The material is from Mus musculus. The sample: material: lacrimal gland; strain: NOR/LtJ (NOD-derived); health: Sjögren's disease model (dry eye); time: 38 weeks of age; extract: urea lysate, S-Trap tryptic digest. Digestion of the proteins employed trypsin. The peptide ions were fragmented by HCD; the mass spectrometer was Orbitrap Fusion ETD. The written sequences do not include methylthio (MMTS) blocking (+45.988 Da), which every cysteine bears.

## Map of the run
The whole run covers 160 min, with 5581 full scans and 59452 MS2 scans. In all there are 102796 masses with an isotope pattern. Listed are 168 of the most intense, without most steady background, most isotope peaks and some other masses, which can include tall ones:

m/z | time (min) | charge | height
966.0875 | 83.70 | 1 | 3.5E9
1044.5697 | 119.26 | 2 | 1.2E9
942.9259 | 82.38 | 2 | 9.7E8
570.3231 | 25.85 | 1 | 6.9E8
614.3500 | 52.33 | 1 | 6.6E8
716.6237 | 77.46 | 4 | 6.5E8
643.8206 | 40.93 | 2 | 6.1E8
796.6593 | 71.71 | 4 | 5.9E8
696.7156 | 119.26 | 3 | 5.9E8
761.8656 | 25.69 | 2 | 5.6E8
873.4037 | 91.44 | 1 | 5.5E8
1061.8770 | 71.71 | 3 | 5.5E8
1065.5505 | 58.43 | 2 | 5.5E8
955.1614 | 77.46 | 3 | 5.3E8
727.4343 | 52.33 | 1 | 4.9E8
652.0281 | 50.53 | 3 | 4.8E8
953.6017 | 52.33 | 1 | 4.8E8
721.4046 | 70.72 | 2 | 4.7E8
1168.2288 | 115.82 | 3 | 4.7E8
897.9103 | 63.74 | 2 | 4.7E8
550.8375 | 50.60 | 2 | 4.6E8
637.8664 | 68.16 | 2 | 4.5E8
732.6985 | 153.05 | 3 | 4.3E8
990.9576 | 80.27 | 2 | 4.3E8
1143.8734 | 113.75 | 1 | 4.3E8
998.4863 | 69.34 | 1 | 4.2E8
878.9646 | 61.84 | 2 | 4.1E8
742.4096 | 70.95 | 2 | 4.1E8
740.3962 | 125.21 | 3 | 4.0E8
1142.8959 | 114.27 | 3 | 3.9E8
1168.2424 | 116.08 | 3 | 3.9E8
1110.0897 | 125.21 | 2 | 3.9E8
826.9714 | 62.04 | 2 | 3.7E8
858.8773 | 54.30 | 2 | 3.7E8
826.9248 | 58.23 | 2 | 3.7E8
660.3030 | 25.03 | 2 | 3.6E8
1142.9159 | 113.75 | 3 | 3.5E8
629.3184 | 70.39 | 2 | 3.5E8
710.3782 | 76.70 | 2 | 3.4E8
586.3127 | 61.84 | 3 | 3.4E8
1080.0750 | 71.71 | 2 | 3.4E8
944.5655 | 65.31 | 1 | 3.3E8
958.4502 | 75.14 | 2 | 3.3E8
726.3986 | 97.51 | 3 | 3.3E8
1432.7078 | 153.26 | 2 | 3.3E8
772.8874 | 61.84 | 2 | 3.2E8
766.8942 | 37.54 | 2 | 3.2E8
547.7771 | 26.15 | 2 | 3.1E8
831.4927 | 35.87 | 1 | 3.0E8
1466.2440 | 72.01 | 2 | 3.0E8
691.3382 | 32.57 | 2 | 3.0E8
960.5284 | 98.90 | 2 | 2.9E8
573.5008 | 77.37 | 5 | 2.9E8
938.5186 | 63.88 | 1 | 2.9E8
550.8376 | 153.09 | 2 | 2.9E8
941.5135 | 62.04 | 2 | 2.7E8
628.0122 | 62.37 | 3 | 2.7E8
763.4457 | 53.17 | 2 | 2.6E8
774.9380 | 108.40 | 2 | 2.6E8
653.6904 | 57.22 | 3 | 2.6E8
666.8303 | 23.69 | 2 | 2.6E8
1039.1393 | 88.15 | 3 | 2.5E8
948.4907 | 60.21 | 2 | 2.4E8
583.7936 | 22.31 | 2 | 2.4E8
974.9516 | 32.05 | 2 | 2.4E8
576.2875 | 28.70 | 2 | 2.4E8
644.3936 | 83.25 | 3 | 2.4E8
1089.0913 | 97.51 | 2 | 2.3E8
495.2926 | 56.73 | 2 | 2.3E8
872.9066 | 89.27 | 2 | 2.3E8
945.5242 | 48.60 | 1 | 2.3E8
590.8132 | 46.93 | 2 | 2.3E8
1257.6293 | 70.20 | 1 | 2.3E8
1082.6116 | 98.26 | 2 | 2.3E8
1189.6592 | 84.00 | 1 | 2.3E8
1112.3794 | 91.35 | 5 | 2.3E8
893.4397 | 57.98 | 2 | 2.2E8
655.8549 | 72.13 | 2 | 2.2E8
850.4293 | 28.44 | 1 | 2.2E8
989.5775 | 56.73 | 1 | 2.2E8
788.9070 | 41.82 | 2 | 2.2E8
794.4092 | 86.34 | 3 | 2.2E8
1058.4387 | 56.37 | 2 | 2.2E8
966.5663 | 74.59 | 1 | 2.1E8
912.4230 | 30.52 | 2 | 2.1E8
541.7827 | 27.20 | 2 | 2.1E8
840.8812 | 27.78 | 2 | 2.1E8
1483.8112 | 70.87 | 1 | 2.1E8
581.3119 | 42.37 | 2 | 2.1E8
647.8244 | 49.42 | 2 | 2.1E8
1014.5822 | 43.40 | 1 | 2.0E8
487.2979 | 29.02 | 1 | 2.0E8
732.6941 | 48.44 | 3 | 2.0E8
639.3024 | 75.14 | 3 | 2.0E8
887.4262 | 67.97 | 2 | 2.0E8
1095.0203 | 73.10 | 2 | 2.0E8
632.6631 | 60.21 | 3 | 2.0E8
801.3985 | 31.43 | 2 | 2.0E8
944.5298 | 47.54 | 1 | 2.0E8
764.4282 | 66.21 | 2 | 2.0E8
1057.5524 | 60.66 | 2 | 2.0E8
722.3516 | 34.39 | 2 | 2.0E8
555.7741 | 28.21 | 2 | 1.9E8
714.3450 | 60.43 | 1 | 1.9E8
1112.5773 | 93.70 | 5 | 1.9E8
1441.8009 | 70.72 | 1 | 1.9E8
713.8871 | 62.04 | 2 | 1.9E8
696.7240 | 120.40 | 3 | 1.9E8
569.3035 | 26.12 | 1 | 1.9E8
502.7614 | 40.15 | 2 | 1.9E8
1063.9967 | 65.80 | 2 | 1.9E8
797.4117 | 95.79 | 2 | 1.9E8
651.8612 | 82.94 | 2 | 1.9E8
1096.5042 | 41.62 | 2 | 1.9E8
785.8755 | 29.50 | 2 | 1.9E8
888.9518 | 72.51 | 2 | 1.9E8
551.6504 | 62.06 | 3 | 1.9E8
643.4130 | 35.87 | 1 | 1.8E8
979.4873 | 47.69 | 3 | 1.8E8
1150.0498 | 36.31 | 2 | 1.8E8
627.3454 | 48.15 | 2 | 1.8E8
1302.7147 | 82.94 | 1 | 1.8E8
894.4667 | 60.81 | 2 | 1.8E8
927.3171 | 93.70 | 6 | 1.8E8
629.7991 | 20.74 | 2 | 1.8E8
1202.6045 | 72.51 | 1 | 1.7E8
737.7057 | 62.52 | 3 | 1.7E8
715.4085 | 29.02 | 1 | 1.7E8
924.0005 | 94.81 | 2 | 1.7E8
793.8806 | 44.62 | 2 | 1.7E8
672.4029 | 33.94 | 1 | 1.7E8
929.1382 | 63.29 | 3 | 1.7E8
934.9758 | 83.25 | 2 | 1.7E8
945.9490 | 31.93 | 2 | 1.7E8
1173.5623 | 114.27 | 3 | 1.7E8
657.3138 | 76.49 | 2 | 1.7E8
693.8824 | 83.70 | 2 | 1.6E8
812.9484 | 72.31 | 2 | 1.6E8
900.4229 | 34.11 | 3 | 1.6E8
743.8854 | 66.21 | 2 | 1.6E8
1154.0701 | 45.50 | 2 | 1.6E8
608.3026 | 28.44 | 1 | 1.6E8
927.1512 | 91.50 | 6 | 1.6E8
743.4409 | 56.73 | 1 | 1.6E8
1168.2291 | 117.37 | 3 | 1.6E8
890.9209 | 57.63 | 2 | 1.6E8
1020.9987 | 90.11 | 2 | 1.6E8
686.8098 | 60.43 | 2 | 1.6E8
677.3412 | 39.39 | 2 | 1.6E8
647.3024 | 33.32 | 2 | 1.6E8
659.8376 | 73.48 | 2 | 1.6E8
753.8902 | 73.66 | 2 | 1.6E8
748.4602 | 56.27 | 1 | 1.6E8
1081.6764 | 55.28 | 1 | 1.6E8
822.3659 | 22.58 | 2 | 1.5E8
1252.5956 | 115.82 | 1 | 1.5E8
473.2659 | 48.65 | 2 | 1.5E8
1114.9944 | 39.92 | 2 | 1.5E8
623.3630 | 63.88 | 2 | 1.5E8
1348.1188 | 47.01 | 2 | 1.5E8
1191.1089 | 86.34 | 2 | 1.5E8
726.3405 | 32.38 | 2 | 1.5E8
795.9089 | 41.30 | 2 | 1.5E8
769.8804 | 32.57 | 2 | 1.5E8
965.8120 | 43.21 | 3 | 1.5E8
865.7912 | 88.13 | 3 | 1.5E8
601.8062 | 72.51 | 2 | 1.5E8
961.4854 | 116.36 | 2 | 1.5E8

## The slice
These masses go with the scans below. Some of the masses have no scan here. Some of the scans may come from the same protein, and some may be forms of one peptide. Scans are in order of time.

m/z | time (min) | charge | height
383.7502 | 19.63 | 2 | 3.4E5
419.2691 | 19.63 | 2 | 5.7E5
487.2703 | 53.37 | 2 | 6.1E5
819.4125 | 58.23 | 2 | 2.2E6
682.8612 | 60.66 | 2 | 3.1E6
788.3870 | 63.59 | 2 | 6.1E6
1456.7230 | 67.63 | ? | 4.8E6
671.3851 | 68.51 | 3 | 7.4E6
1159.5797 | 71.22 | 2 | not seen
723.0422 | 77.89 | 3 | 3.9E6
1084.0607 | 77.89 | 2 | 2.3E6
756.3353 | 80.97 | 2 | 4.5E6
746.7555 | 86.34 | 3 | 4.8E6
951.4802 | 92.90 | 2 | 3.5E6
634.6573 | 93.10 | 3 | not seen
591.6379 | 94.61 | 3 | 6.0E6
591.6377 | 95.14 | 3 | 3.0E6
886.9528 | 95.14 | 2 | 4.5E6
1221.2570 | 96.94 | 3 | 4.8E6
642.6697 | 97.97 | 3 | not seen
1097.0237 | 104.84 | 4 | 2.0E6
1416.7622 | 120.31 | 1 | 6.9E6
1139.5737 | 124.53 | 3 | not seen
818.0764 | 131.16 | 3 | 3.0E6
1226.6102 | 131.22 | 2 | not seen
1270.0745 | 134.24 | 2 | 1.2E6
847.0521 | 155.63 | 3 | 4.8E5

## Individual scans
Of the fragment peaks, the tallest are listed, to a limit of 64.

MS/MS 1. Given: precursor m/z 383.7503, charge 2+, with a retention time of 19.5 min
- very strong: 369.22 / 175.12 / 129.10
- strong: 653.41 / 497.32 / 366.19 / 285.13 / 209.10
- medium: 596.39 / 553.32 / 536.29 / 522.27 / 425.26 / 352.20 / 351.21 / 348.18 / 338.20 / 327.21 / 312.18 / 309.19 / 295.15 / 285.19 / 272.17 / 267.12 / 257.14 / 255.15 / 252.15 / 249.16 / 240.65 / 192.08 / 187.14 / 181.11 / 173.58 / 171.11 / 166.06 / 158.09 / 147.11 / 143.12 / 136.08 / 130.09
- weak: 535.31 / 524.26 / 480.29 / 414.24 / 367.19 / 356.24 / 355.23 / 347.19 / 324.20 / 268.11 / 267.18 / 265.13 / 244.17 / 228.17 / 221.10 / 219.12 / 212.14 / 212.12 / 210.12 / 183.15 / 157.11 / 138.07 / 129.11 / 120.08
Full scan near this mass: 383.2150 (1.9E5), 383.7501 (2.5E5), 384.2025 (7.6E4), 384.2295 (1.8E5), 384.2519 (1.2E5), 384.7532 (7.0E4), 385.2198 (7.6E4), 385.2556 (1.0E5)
Interpretation: IGVKPPR
How sure: 99%
Protein: Transitional endoplasmic reticulum ATPase (Vcp, Q01853)
What each peak is: 175.12 y1; 272.17 y2; 369.22 y3; 497.32 y4; 249.16 y4^2+; 596.39 y5; 653.41 y6; 327.21 y6^2+; 171.11 b2; 157.11 y1-H2O; 158.09 y1-NH3; 255.15 y2-NH3; 351.21 y3-H2O; 352.20 y3-NH3; 480.29 y4-NH3; 240.65 y4-NH3^2+; 143.12 a2; 228.17 internal-VK; 285.19 internal-GVK; 129.11 immonium R

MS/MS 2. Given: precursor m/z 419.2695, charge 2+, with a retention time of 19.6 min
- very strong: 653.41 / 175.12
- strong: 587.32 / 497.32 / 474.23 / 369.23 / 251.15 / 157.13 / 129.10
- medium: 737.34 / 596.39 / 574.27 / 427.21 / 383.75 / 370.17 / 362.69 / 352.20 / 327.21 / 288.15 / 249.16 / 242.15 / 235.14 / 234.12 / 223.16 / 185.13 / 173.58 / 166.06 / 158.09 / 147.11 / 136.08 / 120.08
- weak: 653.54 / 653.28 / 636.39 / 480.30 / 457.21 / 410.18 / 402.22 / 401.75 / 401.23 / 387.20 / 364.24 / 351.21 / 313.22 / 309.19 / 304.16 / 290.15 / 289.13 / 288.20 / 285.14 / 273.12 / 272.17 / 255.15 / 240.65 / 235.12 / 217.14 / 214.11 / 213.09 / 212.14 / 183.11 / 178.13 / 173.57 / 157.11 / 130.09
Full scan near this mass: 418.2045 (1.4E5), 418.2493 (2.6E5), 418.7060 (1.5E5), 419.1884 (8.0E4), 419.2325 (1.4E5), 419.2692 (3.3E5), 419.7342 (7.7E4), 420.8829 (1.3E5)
Against scan 1, this peptide measures about 71.04 Da heavier. The two peak together, so the shorter may have broken off the longer in the ion source. Recurring here: scan 1's y1, y2, y3, y4, y4^2+, y5, y6 and y6^2+. Moved by the same mass: scan 1's b2 to 242.15 (b3 here).
Interpretation: AIGVKPPR
How sure: 99%
Protein: Transitional endoplasmic reticulum ATPase (Vcp, Q01853)
What each peak is: 175.12 y1; 272.17 y2; 369.23 y3; 497.32 y4; 249.16 y4^2+; 596.39 y5; 653.41 y6; 327.21 y6^2+; 383.75 y7^2+; 185.13 b2; 242.15 b3; 157.11 y1-H2O; 158.09 y1-NH3; 255.15 y2-NH3; 351.21 y3-H2O; 352.20 y3-NH3; 480.30 y4-NH3; 240.65 y4-NH3^2+; 636.39 y6-NH3; 157.13 a2

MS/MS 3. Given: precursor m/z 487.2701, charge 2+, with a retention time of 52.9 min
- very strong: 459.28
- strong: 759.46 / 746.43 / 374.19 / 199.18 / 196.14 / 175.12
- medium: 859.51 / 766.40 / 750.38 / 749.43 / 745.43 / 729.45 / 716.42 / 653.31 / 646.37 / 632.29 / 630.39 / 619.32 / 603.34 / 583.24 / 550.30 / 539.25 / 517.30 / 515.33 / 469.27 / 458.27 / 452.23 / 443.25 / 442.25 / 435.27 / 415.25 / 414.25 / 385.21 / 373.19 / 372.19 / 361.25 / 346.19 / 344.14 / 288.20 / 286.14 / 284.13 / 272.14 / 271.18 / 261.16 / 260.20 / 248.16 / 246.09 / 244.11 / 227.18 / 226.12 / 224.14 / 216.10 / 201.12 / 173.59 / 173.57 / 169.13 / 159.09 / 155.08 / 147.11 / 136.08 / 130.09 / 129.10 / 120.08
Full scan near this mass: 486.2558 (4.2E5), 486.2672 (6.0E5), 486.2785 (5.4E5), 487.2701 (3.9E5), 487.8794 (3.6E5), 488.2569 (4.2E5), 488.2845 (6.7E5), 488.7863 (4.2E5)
Interpretation: QIETLQNK
How sure: 90%
Protein: FRY like transcription coactivator (Fryl, F6Q1V8)
What each peak is: 147.11 y1; 261.16 y2; 603.34 y5; 129.10 y1-H2O; 130.09 y1-NH3; 372.19 y3-NH3; 224.14 b2-H2O

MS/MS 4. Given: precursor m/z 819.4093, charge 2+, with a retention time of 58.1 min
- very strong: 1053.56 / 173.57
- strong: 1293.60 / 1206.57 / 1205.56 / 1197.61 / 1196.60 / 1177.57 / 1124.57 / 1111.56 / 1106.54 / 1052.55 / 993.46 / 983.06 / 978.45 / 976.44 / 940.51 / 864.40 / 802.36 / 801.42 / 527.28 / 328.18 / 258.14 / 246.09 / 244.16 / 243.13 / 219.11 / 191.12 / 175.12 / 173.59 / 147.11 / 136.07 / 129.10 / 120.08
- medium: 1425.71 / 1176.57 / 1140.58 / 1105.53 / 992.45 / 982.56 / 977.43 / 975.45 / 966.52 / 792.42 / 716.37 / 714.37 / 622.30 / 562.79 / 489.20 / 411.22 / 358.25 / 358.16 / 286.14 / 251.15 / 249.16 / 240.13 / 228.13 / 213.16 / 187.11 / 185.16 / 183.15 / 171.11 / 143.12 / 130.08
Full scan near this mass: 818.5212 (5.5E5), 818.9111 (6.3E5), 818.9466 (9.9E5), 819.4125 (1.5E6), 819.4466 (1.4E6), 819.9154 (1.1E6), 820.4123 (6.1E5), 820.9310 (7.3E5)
Interpretation: AFLEALQ[Deamidated]NQAETSSK
How sure: 60%
Next best: AFLEALQNQAETSSK picked at isotope +1, probability 30%
Either deamidation, or the instrument picked a heavier isotope.
Protein: Heat shock protein 75 kDa, mitochondrial (Trap1, Q9CQN1)
What each peak is (top candidate): 147.11 y1; 622.30 y6; 864.40 y8; 993.46 y9; 1106.54 y10; 1177.57 y11; 219.11 b2; 129.10 y1-H2O; 130.08 y1-NH3; 975.45 y9-H2O; 191.12 a2; 120.08 immonium F

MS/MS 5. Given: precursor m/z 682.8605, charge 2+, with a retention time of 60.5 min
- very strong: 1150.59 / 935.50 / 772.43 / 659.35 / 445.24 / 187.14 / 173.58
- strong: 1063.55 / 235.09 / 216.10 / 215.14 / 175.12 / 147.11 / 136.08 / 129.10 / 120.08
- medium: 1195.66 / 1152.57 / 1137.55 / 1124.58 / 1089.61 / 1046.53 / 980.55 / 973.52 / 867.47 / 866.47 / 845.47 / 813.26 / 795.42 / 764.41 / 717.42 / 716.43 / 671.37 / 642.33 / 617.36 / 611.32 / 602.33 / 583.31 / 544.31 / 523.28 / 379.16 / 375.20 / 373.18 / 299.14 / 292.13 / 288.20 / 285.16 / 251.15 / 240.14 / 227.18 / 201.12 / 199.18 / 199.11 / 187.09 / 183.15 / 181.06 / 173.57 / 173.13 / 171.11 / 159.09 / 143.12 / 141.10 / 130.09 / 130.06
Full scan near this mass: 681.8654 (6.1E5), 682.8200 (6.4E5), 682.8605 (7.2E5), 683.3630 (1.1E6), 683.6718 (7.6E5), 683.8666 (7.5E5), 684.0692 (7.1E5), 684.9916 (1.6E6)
Interpretation: TLSQYLGNIAER
How sure: 99%
Protein: Collagen alpha-5(VI) chain (Col6a5, A6H584)
What each peak is: 175.12 y1; 375.20 y3; 602.33 y5; 659.35 y6; 772.43 y7; 935.50 y8; 1063.55 y9; 1150.59 y10; 215.14 b2; 642.33 y6-NH3; 1046.53 y9-NH3; 523.28 y9-H2O^2+; 187.14 a2; 143.12 internal-LG-CO; 171.11 internal-LG; 173.13 internal-LS-CO; 201.12 internal-LS; 216.10 internal-SQ; 292.13 internal-QY; 379.16 internal-SQY; 136.08 immonium Y

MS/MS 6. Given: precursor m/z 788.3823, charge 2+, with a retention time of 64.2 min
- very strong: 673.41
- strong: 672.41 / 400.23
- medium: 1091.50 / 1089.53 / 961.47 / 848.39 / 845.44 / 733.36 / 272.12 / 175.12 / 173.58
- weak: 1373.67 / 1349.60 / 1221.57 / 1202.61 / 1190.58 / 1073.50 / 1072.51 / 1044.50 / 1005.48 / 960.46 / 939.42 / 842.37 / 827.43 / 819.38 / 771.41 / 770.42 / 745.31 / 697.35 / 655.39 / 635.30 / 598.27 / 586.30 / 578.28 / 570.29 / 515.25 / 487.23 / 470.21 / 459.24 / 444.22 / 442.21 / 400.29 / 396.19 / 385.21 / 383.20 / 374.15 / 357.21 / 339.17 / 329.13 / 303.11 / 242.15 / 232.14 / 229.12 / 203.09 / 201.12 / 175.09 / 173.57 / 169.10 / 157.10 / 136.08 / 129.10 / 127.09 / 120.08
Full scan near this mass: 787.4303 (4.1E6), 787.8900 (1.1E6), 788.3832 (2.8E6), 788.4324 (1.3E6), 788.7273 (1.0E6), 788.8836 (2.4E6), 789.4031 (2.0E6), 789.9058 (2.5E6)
Interpretation: AMGNLQIDFADPQR
How sure: 99%
Protein: Guanine nucleotide-binding protein G(i) subunit alpha-2 (Gnai2, P08752)
What each peak is: 175.12 y1; 400.23 y3; 515.25 y4; 586.30 y5; 733.36 y6; 848.39 y7; 961.47 y8; 1089.53 y9; 1202.61 y10; 1373.67 y12; 203.09 b2; 374.15 b4; 487.23 b5; 383.20 y3-NH3; 1072.51 y9-NH3; 470.21 b5-NH3; 598.27 b6-NH3; 175.09 a2; 303.11 internal-MGN; 120.08 immonium F
Likely also present: GVDIVMDPLGGSDTAK/2 at m/z 787.89, with 157.10 b2; 272.12 b3; 385.21 b4; 578.28 y6; 635.30 y7; 845.44 y9; 960.46 y10; 1091.50 y11; 1190.58 y12

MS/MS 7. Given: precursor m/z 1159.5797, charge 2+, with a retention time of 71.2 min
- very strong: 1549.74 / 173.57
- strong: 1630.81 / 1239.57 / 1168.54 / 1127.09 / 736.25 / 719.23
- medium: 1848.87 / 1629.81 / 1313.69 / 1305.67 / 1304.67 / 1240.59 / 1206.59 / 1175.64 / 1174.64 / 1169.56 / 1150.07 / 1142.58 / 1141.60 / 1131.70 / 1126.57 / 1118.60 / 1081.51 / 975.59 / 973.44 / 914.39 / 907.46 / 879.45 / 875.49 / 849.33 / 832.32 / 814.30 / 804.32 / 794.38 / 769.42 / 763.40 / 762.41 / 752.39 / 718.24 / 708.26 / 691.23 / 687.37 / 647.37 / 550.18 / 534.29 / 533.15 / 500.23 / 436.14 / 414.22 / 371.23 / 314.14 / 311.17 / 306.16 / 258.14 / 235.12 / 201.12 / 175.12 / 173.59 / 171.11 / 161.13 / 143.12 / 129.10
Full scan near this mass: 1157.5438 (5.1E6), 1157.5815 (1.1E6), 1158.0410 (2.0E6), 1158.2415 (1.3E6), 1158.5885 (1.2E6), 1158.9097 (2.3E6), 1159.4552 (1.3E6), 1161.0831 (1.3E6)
Interpretation: TVGIVGNQPNVASGCLDINSSVK
How sure: 99%
Protein: Propionyl-CoA carboxylase beta chain, mitochondrial (Pccb, Q99MN9)
What each peak is: 534.29 y5; 647.37 y6; 762.41 y7; 875.49 y8; 1081.51 y10; 1168.54 y11; 1239.57 y12; 1549.74 y15; 1848.87 y18; 201.12 b2; 258.14 b3; 371.23 b4; 769.42 b8; 129.10 y1-H2O; 752.39 b8-NH3; 311.17 internal-PNV

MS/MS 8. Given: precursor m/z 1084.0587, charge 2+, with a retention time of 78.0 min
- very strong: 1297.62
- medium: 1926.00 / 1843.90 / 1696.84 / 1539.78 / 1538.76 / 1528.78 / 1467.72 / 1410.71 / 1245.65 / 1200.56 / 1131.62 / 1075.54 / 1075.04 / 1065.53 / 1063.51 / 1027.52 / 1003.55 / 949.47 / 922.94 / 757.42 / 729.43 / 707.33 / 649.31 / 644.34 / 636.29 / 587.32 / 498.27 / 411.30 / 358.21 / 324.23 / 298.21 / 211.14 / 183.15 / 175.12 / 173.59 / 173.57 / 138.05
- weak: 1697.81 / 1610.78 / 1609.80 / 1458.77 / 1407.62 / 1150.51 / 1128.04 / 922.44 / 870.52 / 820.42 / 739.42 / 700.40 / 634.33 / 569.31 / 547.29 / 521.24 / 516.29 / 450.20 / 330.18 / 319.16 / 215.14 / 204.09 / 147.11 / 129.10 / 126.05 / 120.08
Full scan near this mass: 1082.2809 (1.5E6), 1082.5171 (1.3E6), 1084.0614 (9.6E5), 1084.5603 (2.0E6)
Interpretation: IPIFSAAGLPHNEIAAQICR
How sure: 99%
Protein: V-type proton ATPase subunit B, brain isoform (Atp6v1b2, P62814) (or a close relative)
What each peak is: 175.12 y1; 636.29 y5; 707.33 y6; 820.42 y7; 949.47 y8; 1063.51 y9; 1200.56 y10; 1297.62 y11; 649.31 y11^2+; 1410.71 y12; 1467.72 y13; 1538.76 y14; 1609.80 y15; 1696.84 y16; 1843.90 y17; 922.44 y17^2+; 1027.52 y19^2+; 211.14 b2; 324.23 b3; 700.40 b7; 757.42 b8; 870.52 b9; 739.42 b8-H2O; 183.15 a2; 729.43 a8; 1075.04 precursor-H2O^2+; 1075.54 precursor-NH3^2+; 358.21 internal-PIF; 587.32 internal-PIFSAA; 120.08 immonium F; 922.94 y17^2+ isotope

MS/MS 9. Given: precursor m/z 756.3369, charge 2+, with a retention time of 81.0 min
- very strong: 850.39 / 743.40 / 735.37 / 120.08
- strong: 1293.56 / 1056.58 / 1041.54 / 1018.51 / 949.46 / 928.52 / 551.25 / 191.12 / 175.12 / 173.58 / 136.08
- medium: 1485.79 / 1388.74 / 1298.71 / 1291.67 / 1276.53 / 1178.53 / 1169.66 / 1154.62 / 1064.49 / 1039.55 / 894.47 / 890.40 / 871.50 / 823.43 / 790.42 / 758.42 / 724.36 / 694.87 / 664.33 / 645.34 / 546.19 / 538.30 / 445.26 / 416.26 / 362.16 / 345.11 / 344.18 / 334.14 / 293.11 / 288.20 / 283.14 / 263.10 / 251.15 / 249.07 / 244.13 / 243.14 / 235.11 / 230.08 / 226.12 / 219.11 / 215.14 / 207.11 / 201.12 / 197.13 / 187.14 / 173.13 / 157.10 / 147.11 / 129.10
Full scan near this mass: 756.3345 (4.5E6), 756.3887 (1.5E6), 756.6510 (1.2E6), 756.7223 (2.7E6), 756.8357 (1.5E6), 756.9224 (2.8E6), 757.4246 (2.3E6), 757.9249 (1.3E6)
Interpretation: AFDNDVDALCNLR
How sure: 99%
Protein: Propionyl-CoA carboxylase beta chain, mitochondrial (Pccb, Q99MN9)
What each peak is: 175.12 y1; 288.20 y2; 551.25 y4; 664.33 y5; 735.37 y6; 850.39 y7; 949.46 y8; 1064.49 y9; 1178.53 y10; 1293.56 y11; 219.11 b2; 334.14 b3; 1276.53 y11-NH3; 546.19 b5-NH3; 191.12 a2; 230.08 internal-DN; 263.10 internal-FD; 345.11 internal-DND; 120.08 immonium F
Likely also present: TLELQGLINDLQR/2 at m/z 756.92, with 215.14 b2; 344.18 b3; 416.26 y3; 645.34 y5; 758.42 y6; 928.52 y8; 1056.58 y9; 1169.66 y10; 1298.71 y11

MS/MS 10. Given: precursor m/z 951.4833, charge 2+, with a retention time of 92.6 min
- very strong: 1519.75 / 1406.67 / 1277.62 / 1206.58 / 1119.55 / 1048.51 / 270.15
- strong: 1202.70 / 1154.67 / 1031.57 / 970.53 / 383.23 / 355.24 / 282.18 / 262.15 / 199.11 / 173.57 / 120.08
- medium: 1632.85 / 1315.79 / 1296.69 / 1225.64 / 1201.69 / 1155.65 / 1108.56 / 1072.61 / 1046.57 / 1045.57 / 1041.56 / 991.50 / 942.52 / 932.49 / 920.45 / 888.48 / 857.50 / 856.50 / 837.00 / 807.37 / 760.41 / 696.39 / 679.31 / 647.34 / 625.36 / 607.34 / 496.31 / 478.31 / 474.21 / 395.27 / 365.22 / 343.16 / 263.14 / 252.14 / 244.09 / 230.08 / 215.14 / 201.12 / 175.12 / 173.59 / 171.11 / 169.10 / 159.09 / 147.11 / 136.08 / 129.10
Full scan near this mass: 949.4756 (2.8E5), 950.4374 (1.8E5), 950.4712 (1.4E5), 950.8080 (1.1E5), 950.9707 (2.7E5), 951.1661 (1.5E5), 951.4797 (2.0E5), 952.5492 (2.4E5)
Interpretation: TPAILEASAGAIQNLCAGR
How sure: 99%
Protein: Catenin delta-1 (Ctnnd1, P30999)
What each peak is: 175.12 y1; 679.31 y6; 807.37 y7; 920.45 y8; 991.50 y9; 1048.51 y10; 1119.55 y11; 1206.58 y12; 1277.62 y13; 1406.67 y14; 1519.75 y15; 1632.85 y16; 199.11 b2; 270.15 b3; 383.23 b4; 496.31 b5; 625.36 b6; 696.39 b7; 252.14 b3-H2O; 365.22 b4-H2O; 478.31 b5-H2O; 607.34 b6-H2O; 171.11 a2; 355.24 a4; 169.10 internal-PA; 282.18 internal-PAI; 395.27 internal-PAIL

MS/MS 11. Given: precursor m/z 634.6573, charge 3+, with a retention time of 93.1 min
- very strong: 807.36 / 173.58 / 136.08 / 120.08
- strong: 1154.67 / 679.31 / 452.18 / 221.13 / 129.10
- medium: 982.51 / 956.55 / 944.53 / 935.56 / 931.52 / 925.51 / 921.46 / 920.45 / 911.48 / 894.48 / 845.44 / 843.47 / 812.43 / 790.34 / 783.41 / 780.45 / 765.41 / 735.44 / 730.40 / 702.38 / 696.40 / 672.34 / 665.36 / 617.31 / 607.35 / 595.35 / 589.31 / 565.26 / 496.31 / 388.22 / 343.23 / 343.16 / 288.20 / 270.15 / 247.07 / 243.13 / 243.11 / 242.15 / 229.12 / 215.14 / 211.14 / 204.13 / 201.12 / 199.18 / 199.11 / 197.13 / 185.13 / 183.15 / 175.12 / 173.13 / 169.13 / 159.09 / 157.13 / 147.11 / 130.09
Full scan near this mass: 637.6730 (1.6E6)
The same neutral mass as scan 10, in a different charge state and at about the same time. Shared peaks include that scan's b2, b3, b5, b7, y1, y6, y7 and y8.
Interpretation: TPAILEASAGAIQNLCAGR
How sure: 99%
Protein: Catenin delta-1 (Ctnnd1, P30999)
What each peak is: 175.12 y1; 452.18 y4; 565.26 y5; 679.31 y6; 807.36 y7; 920.45 y8; 199.11 b2; 270.15 b3; 496.31 b5; 696.40 b7; 783.41 b8; 911.48 b10; 982.51 b11; 790.34 y7-NH3; 607.35 b6-H2O; 765.41 b8-H2O; 242.15 a3; 595.35 internal-PAILEA

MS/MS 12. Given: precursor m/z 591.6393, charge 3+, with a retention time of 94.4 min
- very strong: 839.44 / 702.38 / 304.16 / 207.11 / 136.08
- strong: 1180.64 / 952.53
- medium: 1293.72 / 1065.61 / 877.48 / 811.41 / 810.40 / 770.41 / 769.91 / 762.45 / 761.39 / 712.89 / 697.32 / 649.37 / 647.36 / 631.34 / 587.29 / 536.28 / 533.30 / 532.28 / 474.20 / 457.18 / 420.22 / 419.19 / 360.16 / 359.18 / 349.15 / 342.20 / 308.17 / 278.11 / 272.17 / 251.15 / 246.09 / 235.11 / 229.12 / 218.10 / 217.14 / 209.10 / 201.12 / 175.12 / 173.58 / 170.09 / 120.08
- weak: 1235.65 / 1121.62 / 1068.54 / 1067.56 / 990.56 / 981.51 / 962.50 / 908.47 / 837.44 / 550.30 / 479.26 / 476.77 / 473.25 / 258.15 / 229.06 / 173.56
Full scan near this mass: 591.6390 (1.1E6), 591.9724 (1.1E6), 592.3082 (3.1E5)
Interpretation: AYNMLDIIHAVIDER
How sure: 99%
Protein: Propionyl-CoA carboxylase beta chain, mitochondrial (Pccb, Q99MN9)
What each peak is: 175.12 y1; 304.16 y2; 419.19 y3; 532.28 y4; 631.34 y5; 702.38 y6; 839.44 y7; 420.22 y7^2+; 952.53 y8; 476.77 y8^2+; 1065.61 y9; 1180.64 y10; 1293.72 y11; 647.36 y11^2+; 712.89 y12^2+; 769.91 y13^2+; 235.11 b2; 349.15 b3; 761.39 y13-NH3^2+; 207.11 a2; 201.12 internal-LD-CO; 209.10 internal-HA; 218.10 internal-NM-CO; 229.12 internal-LD; 246.09 internal-NM; 251.15 internal-IH; 278.11 internal-YN; 308.17 internal-HAV; 342.20 internal-LDI; 359.18 internal-NML; 360.16 internal-MLD; 473.25 internal-MLDI; 474.20 internal-NMLD; 479.26 internal-DIIH; 136.08 immonium Y; 770.41 y13^2+ isotope

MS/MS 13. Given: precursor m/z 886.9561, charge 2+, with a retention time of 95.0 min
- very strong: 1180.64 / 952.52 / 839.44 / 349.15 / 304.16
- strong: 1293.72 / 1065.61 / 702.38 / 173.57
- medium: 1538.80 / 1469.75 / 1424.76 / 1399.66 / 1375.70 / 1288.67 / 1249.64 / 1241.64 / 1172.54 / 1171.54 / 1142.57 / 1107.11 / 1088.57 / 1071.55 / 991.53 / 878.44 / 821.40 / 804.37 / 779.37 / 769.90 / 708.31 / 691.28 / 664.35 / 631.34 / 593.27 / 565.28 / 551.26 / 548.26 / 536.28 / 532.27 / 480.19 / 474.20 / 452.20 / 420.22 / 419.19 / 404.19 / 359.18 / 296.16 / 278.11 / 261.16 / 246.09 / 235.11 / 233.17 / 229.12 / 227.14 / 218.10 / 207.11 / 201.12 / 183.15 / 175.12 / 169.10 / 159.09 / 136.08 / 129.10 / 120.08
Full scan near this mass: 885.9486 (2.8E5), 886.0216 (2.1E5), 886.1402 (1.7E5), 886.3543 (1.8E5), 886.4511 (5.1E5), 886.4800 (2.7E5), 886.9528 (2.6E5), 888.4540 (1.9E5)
The same neutral mass as scan 12, in a different charge state. Shared peaks include scan 12's y6, y7, y7^2+, y8, y9, y10, y11 and y13^2+.
Interpretation: AYNMLDIIHAVIDER
How sure: 99%
Protein: Propionyl-CoA carboxylase beta chain, mitochondrial (Pccb, Q99MN9)
What each peak is: 175.12 y1; 304.16 y2; 419.19 y3; 532.27 y4; 631.34 y5; 702.38 y6; 839.44 y7; 420.22 y7^2+; 952.52 y8; 1065.61 y9; 1180.64 y10; 1293.72 y11; 1424.76 y12; 1538.80 y13; 769.90 y13^2+; 235.11 b2; 349.15 b3; 480.19 b4; 593.27 b5; 708.31 b6; 821.40 b7; 1142.57 b10; 1241.64 b11; 1469.75 b13; 691.28 b6-NH3; 804.37 b7-NH3; 207.11 a2; 452.20 a4; 565.28 a5; 878.44 precursor-NH3^2+; 201.12 internal-LD-CO; 218.10 internal-NM-CO; 229.12 internal-LD; 246.09 internal-NM; 278.11 internal-YN; 359.18 internal-NML; 474.20 internal-NMLD; 136.08 immonium Y

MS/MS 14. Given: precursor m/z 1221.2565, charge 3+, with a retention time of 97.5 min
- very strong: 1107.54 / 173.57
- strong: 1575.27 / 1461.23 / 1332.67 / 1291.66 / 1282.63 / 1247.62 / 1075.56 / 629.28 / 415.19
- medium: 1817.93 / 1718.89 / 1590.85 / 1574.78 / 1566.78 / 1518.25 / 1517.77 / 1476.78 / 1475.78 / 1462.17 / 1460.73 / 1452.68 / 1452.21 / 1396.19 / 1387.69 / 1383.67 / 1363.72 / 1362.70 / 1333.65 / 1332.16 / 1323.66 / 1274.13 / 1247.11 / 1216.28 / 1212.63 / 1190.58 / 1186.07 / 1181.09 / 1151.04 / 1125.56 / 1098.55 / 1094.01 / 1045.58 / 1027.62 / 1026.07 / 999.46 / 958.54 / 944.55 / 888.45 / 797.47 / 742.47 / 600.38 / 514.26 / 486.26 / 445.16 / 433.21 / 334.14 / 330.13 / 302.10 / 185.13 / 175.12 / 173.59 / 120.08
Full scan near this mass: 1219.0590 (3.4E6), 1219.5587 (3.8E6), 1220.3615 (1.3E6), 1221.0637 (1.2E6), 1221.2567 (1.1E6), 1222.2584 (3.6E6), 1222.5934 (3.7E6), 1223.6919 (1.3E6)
Interpretation: LADDVDLEQVANETHGHVGADLAALCSEAALQAIR
How sure: 99%
Protein: Transitional endoplasmic reticulum ATPase (Vcp, Q01853)
What each peak is: 175.12 y1; 600.38 y5; 742.47 y7; 958.54 y9; 1107.54 y10; 1291.66 y12; 1362.70 y13; 1475.78 y14; 1718.89 y17; 1817.93 y18; 1125.56 y22^2+; 1247.11 y24^2+; 1282.63 y25^2+; 1332.16 y26^2+; 1396.19 y27^2+; 1460.73 y28^2+; 1574.78 y30^2+; 185.13 b2; 415.19 b4; 514.26 b5; 629.28 b6; 999.46 b9; 1098.55 b10; 1094.01 b21^2+; 1186.07 b23^2+; 1181.09 y23-H2O^2+; 1274.13 y25-NH3^2+; 1323.66 y26-NH3^2+; 1387.69 y27-NH3^2+; 1452.21 y28-NH3^2+; 486.26 a5; 302.10 internal-ADD; 330.13 internal-DDV; 445.16 internal-DDVD; 1247.62 y24^2+ isotope; 1332.67 y26^2+ isotope; 1461.23 y28^2+ isotope; 1476.78 y14 isotope; 1575.27 y30^2+ isotope

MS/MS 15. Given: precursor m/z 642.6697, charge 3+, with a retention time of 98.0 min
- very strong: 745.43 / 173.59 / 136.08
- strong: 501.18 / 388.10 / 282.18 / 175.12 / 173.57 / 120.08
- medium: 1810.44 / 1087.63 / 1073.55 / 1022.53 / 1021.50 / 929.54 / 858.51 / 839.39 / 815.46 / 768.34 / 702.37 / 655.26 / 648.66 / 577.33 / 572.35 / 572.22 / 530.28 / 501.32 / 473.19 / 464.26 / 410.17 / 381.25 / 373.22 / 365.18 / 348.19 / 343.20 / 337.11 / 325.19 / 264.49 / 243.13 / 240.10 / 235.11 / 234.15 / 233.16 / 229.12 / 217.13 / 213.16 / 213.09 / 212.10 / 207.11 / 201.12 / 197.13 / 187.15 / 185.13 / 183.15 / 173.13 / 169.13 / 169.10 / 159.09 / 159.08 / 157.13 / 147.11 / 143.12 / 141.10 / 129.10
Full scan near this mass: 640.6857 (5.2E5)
Interpretation: YAICSALAASALPALVMSK
How sure: 99%
Protein: Large ribosomal subunit protein uL4 (Rpl4, Q9D8E6)
What each peak is: 147.11 y1; 234.15 y2; 365.18 y3; 464.26 y4; 577.33 y5; 745.43 y7; 373.22 y7^2+; 858.51 y8; 929.54 y9; 1087.63 y11; 235.11 b2; 348.19 b3; 655.26 b6; 768.34 b7; 839.39 b8; 129.10 y1-H2O; 207.11 a2; 282.18 internal-ALP; 381.25 internal-PALV; 136.08 immonium Y

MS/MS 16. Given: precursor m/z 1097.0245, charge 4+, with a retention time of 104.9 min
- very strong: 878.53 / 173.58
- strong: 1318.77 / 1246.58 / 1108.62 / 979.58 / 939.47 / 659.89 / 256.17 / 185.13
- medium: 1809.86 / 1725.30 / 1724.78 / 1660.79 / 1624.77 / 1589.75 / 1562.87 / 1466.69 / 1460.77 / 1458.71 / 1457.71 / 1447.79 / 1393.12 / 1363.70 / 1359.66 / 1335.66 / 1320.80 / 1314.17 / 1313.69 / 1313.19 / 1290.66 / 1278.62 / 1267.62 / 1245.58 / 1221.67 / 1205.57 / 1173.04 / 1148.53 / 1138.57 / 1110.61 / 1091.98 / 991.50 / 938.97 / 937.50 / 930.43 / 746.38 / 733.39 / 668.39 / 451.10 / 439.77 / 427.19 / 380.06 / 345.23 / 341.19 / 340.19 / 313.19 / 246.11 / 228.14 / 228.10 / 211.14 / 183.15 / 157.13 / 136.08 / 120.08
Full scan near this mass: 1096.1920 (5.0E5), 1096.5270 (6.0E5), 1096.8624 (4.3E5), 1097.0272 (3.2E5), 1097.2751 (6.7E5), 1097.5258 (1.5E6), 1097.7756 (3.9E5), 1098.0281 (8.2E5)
Interpretation: ALALTGNQGIEAAMDWLMEHEDDPDVDEPLETPLSHVLGR
How sure: 90%
Protein: UBX domain-containing protein 1 (Ubxn1, Q922Y1)
What each peak is: 345.23 y3; 668.39 y6; 878.53 y8; 439.77 y8^2+; 979.58 y9; 1108.62 y10; 1318.77 y12; 659.89 y12^2+; 1447.79 y13; 937.50 y17^2+; 185.13 b2; 256.17 b3; 1624.77 b16-H2O; 157.13 a2; 340.19 internal-EPL; 427.19 internal-DPDV

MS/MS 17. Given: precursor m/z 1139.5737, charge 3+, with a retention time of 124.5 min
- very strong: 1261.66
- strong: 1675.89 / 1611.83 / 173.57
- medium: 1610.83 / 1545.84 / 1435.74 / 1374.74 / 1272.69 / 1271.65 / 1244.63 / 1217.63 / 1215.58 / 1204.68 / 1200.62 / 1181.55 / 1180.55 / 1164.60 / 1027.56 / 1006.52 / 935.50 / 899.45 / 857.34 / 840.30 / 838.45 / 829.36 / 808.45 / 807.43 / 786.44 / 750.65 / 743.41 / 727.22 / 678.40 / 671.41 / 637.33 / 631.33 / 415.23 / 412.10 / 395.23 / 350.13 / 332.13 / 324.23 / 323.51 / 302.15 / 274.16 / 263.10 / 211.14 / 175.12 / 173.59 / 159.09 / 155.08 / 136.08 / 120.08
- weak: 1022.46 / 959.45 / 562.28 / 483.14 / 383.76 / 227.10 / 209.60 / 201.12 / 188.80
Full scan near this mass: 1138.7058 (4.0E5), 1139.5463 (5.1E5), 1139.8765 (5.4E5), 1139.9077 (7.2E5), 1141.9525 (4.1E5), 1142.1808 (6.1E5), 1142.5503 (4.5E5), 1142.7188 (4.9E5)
Interpretation: FCDAFNIPLITFVDVPGFLPGTAQEYGGIIR
How sure: 90%
Protein: Propionyl-CoA carboxylase beta chain, mitochondrial (Pccb, Q99MN9)
What each peak is: 175.12 y1; 678.40 y6; 807.43 y7; 935.50 y8; 1006.52 y9; 1164.60 y11; 1261.66 y12; 631.33 y12^2+; 1374.74 y13; 1675.89 y16; 838.45 y16^2+; 412.10 b3; 483.14 b4; 857.34 b7; 1180.55 b10; 1244.63 y12-NH3; 727.22 b6-NH3; 840.30 b7-NH3; 155.08 internal-PG; 211.14 internal-IP; 302.15 internal-PGF; 324.23 internal-IPL; 332.13 internal-EYG-H2O; 350.13 internal-EYG; 415.23 internal-PGFL; 671.41 internal-PLITFV; 120.08 immonium F; 136.08 immonium Y; 1181.55 b10 isotope

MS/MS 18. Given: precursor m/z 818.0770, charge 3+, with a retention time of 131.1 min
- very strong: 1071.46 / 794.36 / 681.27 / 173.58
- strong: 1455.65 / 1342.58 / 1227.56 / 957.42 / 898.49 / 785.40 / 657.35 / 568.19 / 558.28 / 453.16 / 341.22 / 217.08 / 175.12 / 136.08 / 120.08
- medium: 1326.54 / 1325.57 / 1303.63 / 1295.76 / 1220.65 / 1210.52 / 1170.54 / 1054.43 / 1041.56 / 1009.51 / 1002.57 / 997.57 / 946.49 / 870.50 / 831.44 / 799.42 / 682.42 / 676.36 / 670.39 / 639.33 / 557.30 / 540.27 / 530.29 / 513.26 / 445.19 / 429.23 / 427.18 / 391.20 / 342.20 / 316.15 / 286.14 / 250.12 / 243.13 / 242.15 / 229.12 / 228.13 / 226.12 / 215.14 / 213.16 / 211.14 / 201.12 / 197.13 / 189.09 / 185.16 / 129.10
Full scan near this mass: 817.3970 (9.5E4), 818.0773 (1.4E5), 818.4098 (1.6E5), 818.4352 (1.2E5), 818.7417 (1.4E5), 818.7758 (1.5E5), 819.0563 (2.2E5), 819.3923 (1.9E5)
Interpretation: SEVELVQLVIDGVNYLIDCER
How sure: 99%
Protein: Creatine kinase U-type, mitochondrial (Ckmt1, P30275)
What each peak is: 175.12 y1; 453.16 y3; 568.19 y4; 681.27 y5; 794.36 y6; 957.42 y7; 1071.46 y8; 1170.54 y9; 1227.56 y10; 1342.58 y11; 1455.65 y12; 217.08 b2; 316.15 b3; 445.19 b4; 558.28 b5; 657.35 b6; 785.40 b7; 898.49 b8; 1054.43 y8-NH3; 1210.52 y10-NH3; 427.18 b4-H2O; 540.27 b5-H2O; 639.33 b6-H2O; 189.09 a2; 530.29 a5; 185.16 internal-LV-CO; 201.12 internal-EV-CO; 213.16 internal-LV; 215.14 internal-EL-CO; 228.13 internal-VQ; 229.12 internal-EV; 242.15 internal-QL; 243.13 internal-EL; 286.14 internal-IDG; 341.22 internal-LVQ; 342.20 internal-VEL; 391.20 internal-NYL; 136.08 immonium Y

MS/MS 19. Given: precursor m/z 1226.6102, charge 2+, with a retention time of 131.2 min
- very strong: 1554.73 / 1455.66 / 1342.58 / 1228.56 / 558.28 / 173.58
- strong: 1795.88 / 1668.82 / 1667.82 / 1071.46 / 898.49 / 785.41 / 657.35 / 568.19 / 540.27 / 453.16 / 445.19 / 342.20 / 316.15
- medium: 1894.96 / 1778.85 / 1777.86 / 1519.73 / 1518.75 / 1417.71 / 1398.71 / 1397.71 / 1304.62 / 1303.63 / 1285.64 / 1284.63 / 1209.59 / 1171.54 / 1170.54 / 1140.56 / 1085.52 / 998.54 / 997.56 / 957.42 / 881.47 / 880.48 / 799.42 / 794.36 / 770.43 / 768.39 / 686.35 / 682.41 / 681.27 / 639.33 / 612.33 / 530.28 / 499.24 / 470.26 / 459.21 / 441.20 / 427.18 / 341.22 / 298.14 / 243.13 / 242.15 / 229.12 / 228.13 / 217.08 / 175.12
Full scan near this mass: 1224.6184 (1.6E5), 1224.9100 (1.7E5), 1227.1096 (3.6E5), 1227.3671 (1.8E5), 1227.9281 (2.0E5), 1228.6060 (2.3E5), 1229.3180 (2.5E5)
Same neutral mass as scan 18, in a different charge state and at about the same time. Shared peaks include scan 18's y4, y5, y6, y7, y8, y9, y11 and y12.
Interpretation: SEVELVQLVIDGVNYLIDCER
How sure: 99%
Protein: Creatine kinase U-type, mitochondrial (Ckmt1, P30275)
What each peak is: 175.12 y1; 453.16 y3; 568.19 y4; 681.27 y5; 794.36 y6; 957.42 y7; 1071.46 y8; 1170.54 y9; 1342.58 y11; 1455.66 y12; 1554.73 y13; 1667.82 y14; 1795.88 y15; 1894.96 y16; 217.08 b2; 316.15 b3; 445.19 b4; 558.28 b5; 657.35 b6; 785.41 b7; 898.49 b8; 997.56 b9; 1777.86 y15-H2O; 1778.85 y15-NH3; 298.14 b3-H2O; 427.18 b4-H2O; 540.27 b5-H2O; 639.33 b6-H2O; 768.39 b7-NH3; 880.48 b8-H2O; 881.47 b8-NH3; 530.28 a5; 228.13 internal-VQ; 229.12 internal-EV; 242.15 internal-QL; 243.13 internal-EL; 341.22 internal-LVQ; 342.20 internal-VEL; 470.26 internal-ELVQ; 1171.54 y9 isotope; 1668.82 y14 isotope

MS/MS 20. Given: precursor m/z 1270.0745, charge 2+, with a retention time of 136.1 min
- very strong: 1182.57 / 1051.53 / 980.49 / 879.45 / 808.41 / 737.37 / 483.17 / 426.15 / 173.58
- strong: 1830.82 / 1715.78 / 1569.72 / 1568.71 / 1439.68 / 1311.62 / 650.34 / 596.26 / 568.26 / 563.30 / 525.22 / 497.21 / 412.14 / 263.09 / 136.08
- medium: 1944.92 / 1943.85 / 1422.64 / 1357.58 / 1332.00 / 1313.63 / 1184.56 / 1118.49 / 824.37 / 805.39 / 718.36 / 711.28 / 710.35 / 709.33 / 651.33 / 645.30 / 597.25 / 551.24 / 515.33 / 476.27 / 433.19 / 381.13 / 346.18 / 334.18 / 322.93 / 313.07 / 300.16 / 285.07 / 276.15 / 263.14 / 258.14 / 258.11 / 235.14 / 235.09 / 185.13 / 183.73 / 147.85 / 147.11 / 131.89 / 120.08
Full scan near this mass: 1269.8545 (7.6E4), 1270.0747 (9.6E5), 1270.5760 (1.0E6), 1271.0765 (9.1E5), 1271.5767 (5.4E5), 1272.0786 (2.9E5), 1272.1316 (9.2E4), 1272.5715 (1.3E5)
Interpretation: LCYVALDFEQEMATAASSSSLEK
How sure: 99%
Protein: Actin, cytoplasmic 2 (Actg1, P63260) (or a close relative)
What each peak is: 147.11 y1; 276.15 y2; 476.27 y4; 563.30 y5; 650.34 y6; 737.37 y7; 808.41 y8; 879.45 y9; 980.49 y10; 1051.53 y11; 1182.57 y12; 1311.62 y13; 1439.68 y14; 1568.71 y15; 1715.78 y16; 1830.82 y17; 263.09 b2; 426.15 b3; 525.22 b4; 596.26 b5; 709.33 b6; 824.37 b7; 1357.58 b11; 258.14 y2-H2O; 1422.64 y14-NH3; 235.09 a2; 568.26 a5; 185.13 internal-AL; 235.14 internal-YV-CO; 258.11 internal-EQ; 263.14 internal-YV; 285.07 internal-CY-CO; 300.16 internal-ALD; 313.07 internal-CY; 334.18 internal-YVA; 412.14 internal-CYV; 483.17 internal-CYVA; 120.08 immonium F; 136.08 immonium Y; 1569.72 y15 isotope

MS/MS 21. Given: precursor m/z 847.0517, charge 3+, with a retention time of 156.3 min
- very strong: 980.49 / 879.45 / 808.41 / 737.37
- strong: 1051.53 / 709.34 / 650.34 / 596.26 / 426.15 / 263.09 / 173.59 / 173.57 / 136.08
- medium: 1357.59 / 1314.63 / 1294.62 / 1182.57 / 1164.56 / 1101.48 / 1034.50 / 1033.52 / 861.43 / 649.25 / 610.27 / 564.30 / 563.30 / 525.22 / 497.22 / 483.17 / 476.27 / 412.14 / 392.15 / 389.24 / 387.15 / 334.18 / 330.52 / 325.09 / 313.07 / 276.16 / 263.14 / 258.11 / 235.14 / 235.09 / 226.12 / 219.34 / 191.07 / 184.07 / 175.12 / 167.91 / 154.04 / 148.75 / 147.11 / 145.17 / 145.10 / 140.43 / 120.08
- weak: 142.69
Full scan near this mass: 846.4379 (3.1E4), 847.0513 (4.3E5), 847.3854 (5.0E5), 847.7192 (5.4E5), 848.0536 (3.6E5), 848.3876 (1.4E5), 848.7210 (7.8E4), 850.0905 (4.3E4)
The same neutral mass as scan 20, at another charge, but 20 min later. Shared peaks include that scan's y5, y6, y7, y8, y9, y10, y11 and y12.
Interpretation: LCYVALDFEQEMATAASSSSLEK
How sure: 99%
Protein: Actin, cytoplasmic 2 (Actg1, P63260) (or a close relative)
What each peak is: 147.11 y1; 276.16 y2; 389.24 y3; 476.27 y4; 563.30 y5; 650.34 y6; 737.37 y7; 808.41 y8; 879.45 y9; 980.49 y10; 1051.53 y11; 1182.57 y12; 263.09 b2; 426.15 b3; 525.22 b4; 596.26 b5; 709.34 b6; 1357.59 b11; 861.43 y9-H2O; 1033.52 y11-H2O; 1034.50 y11-NH3; 1164.56 y12-H2O; 235.09 a2; 235.14 internal-YV-CO; 258.11 internal-EQ; 263.14 internal-YV; 313.07 internal-CY; 334.18 internal-YVA; 392.15 internal-DFE; 412.14 internal-CYV; 483.17 internal-CYVA; 120.08 immonium F; 136.08 immonium Y

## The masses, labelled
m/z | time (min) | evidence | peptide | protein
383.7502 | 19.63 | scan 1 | IGVKPPR | Vcp
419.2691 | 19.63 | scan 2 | AIGVKPPR | Vcp
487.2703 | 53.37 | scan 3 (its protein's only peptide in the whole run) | QIETLQNK | Fryl (rests on one peptide)
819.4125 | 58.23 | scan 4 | AFLEALQ[Deamidated]NQAETSSK (uncertain) | Trap1
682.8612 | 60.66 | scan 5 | TLSQYLGNIAER | Col6a5
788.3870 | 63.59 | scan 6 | AMGNLQIDFADPQR | Gnai2
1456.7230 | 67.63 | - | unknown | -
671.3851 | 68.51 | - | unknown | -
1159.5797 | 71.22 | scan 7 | TVGIVGNQPNVASGCLDINSSVK | Pccb
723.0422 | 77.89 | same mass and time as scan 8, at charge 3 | IPIFSAAGLPHNEIAAQICR | Atp6v1b2 (or a close relative)
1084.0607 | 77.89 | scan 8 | IPIFSAAGLPHNEIAAQICR | Atp6v1b2 (or a close relative)
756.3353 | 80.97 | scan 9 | AFDNDVDALCNLR | Pccb
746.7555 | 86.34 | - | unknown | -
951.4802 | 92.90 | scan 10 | TPAILEASAGAIQNLCAGR | Ctnnd1
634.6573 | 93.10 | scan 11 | TPAILEASAGAIQNLCAGR | Ctnnd1
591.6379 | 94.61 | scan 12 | AYNMLDIIHAVIDER | Pccb
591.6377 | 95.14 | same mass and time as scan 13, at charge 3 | AYNMLDIIHAVIDER | Pccb
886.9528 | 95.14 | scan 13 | AYNMLDIIHAVIDER | Pccb
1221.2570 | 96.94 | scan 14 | LADDVDLEQVANETHGHVGADLAALCSEAALQAIR | Vcp
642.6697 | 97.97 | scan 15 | YAICSALAASALPALVMSK | Rpl4
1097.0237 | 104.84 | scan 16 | ALALTGNQGIEAAMDWLMEHEDDPDVDEPLETPLSHVLGR | Ubxn1
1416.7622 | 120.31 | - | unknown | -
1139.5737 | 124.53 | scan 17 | FCDAFNIPLITFVDVPGFLPGTAQEYGGIIR | Pccb
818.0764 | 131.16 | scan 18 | SEVELVQLVIDGVNYLIDCER | Ckmt1
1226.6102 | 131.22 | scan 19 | SEVELVQLVIDGVNYLIDCER | Ckmt1
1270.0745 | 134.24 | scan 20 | LCYVALDFEQEMATAASSSSLEK | Actg1 (or a close relative)
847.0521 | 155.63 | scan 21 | LCYVALDFEQEMATAASSSSLEK | Actg1 (or a close relative)

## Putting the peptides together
- Scans 1, 2 and 14: 3 peptides of Transitional endoplasmic reticulum ATPase (Vcp, Q01853). These scans cover residues 232-239 and 390-424 of its 806 residues.
- Scans 7, 9, 12, 13 and 17: 4 peptides of Propionyl-CoA carboxylase beta chain, mitochondrial (Pccb, Q99MN9). These scans cover residues 262-274, 315-329, 353-375 and 382-412 of its 541 residues.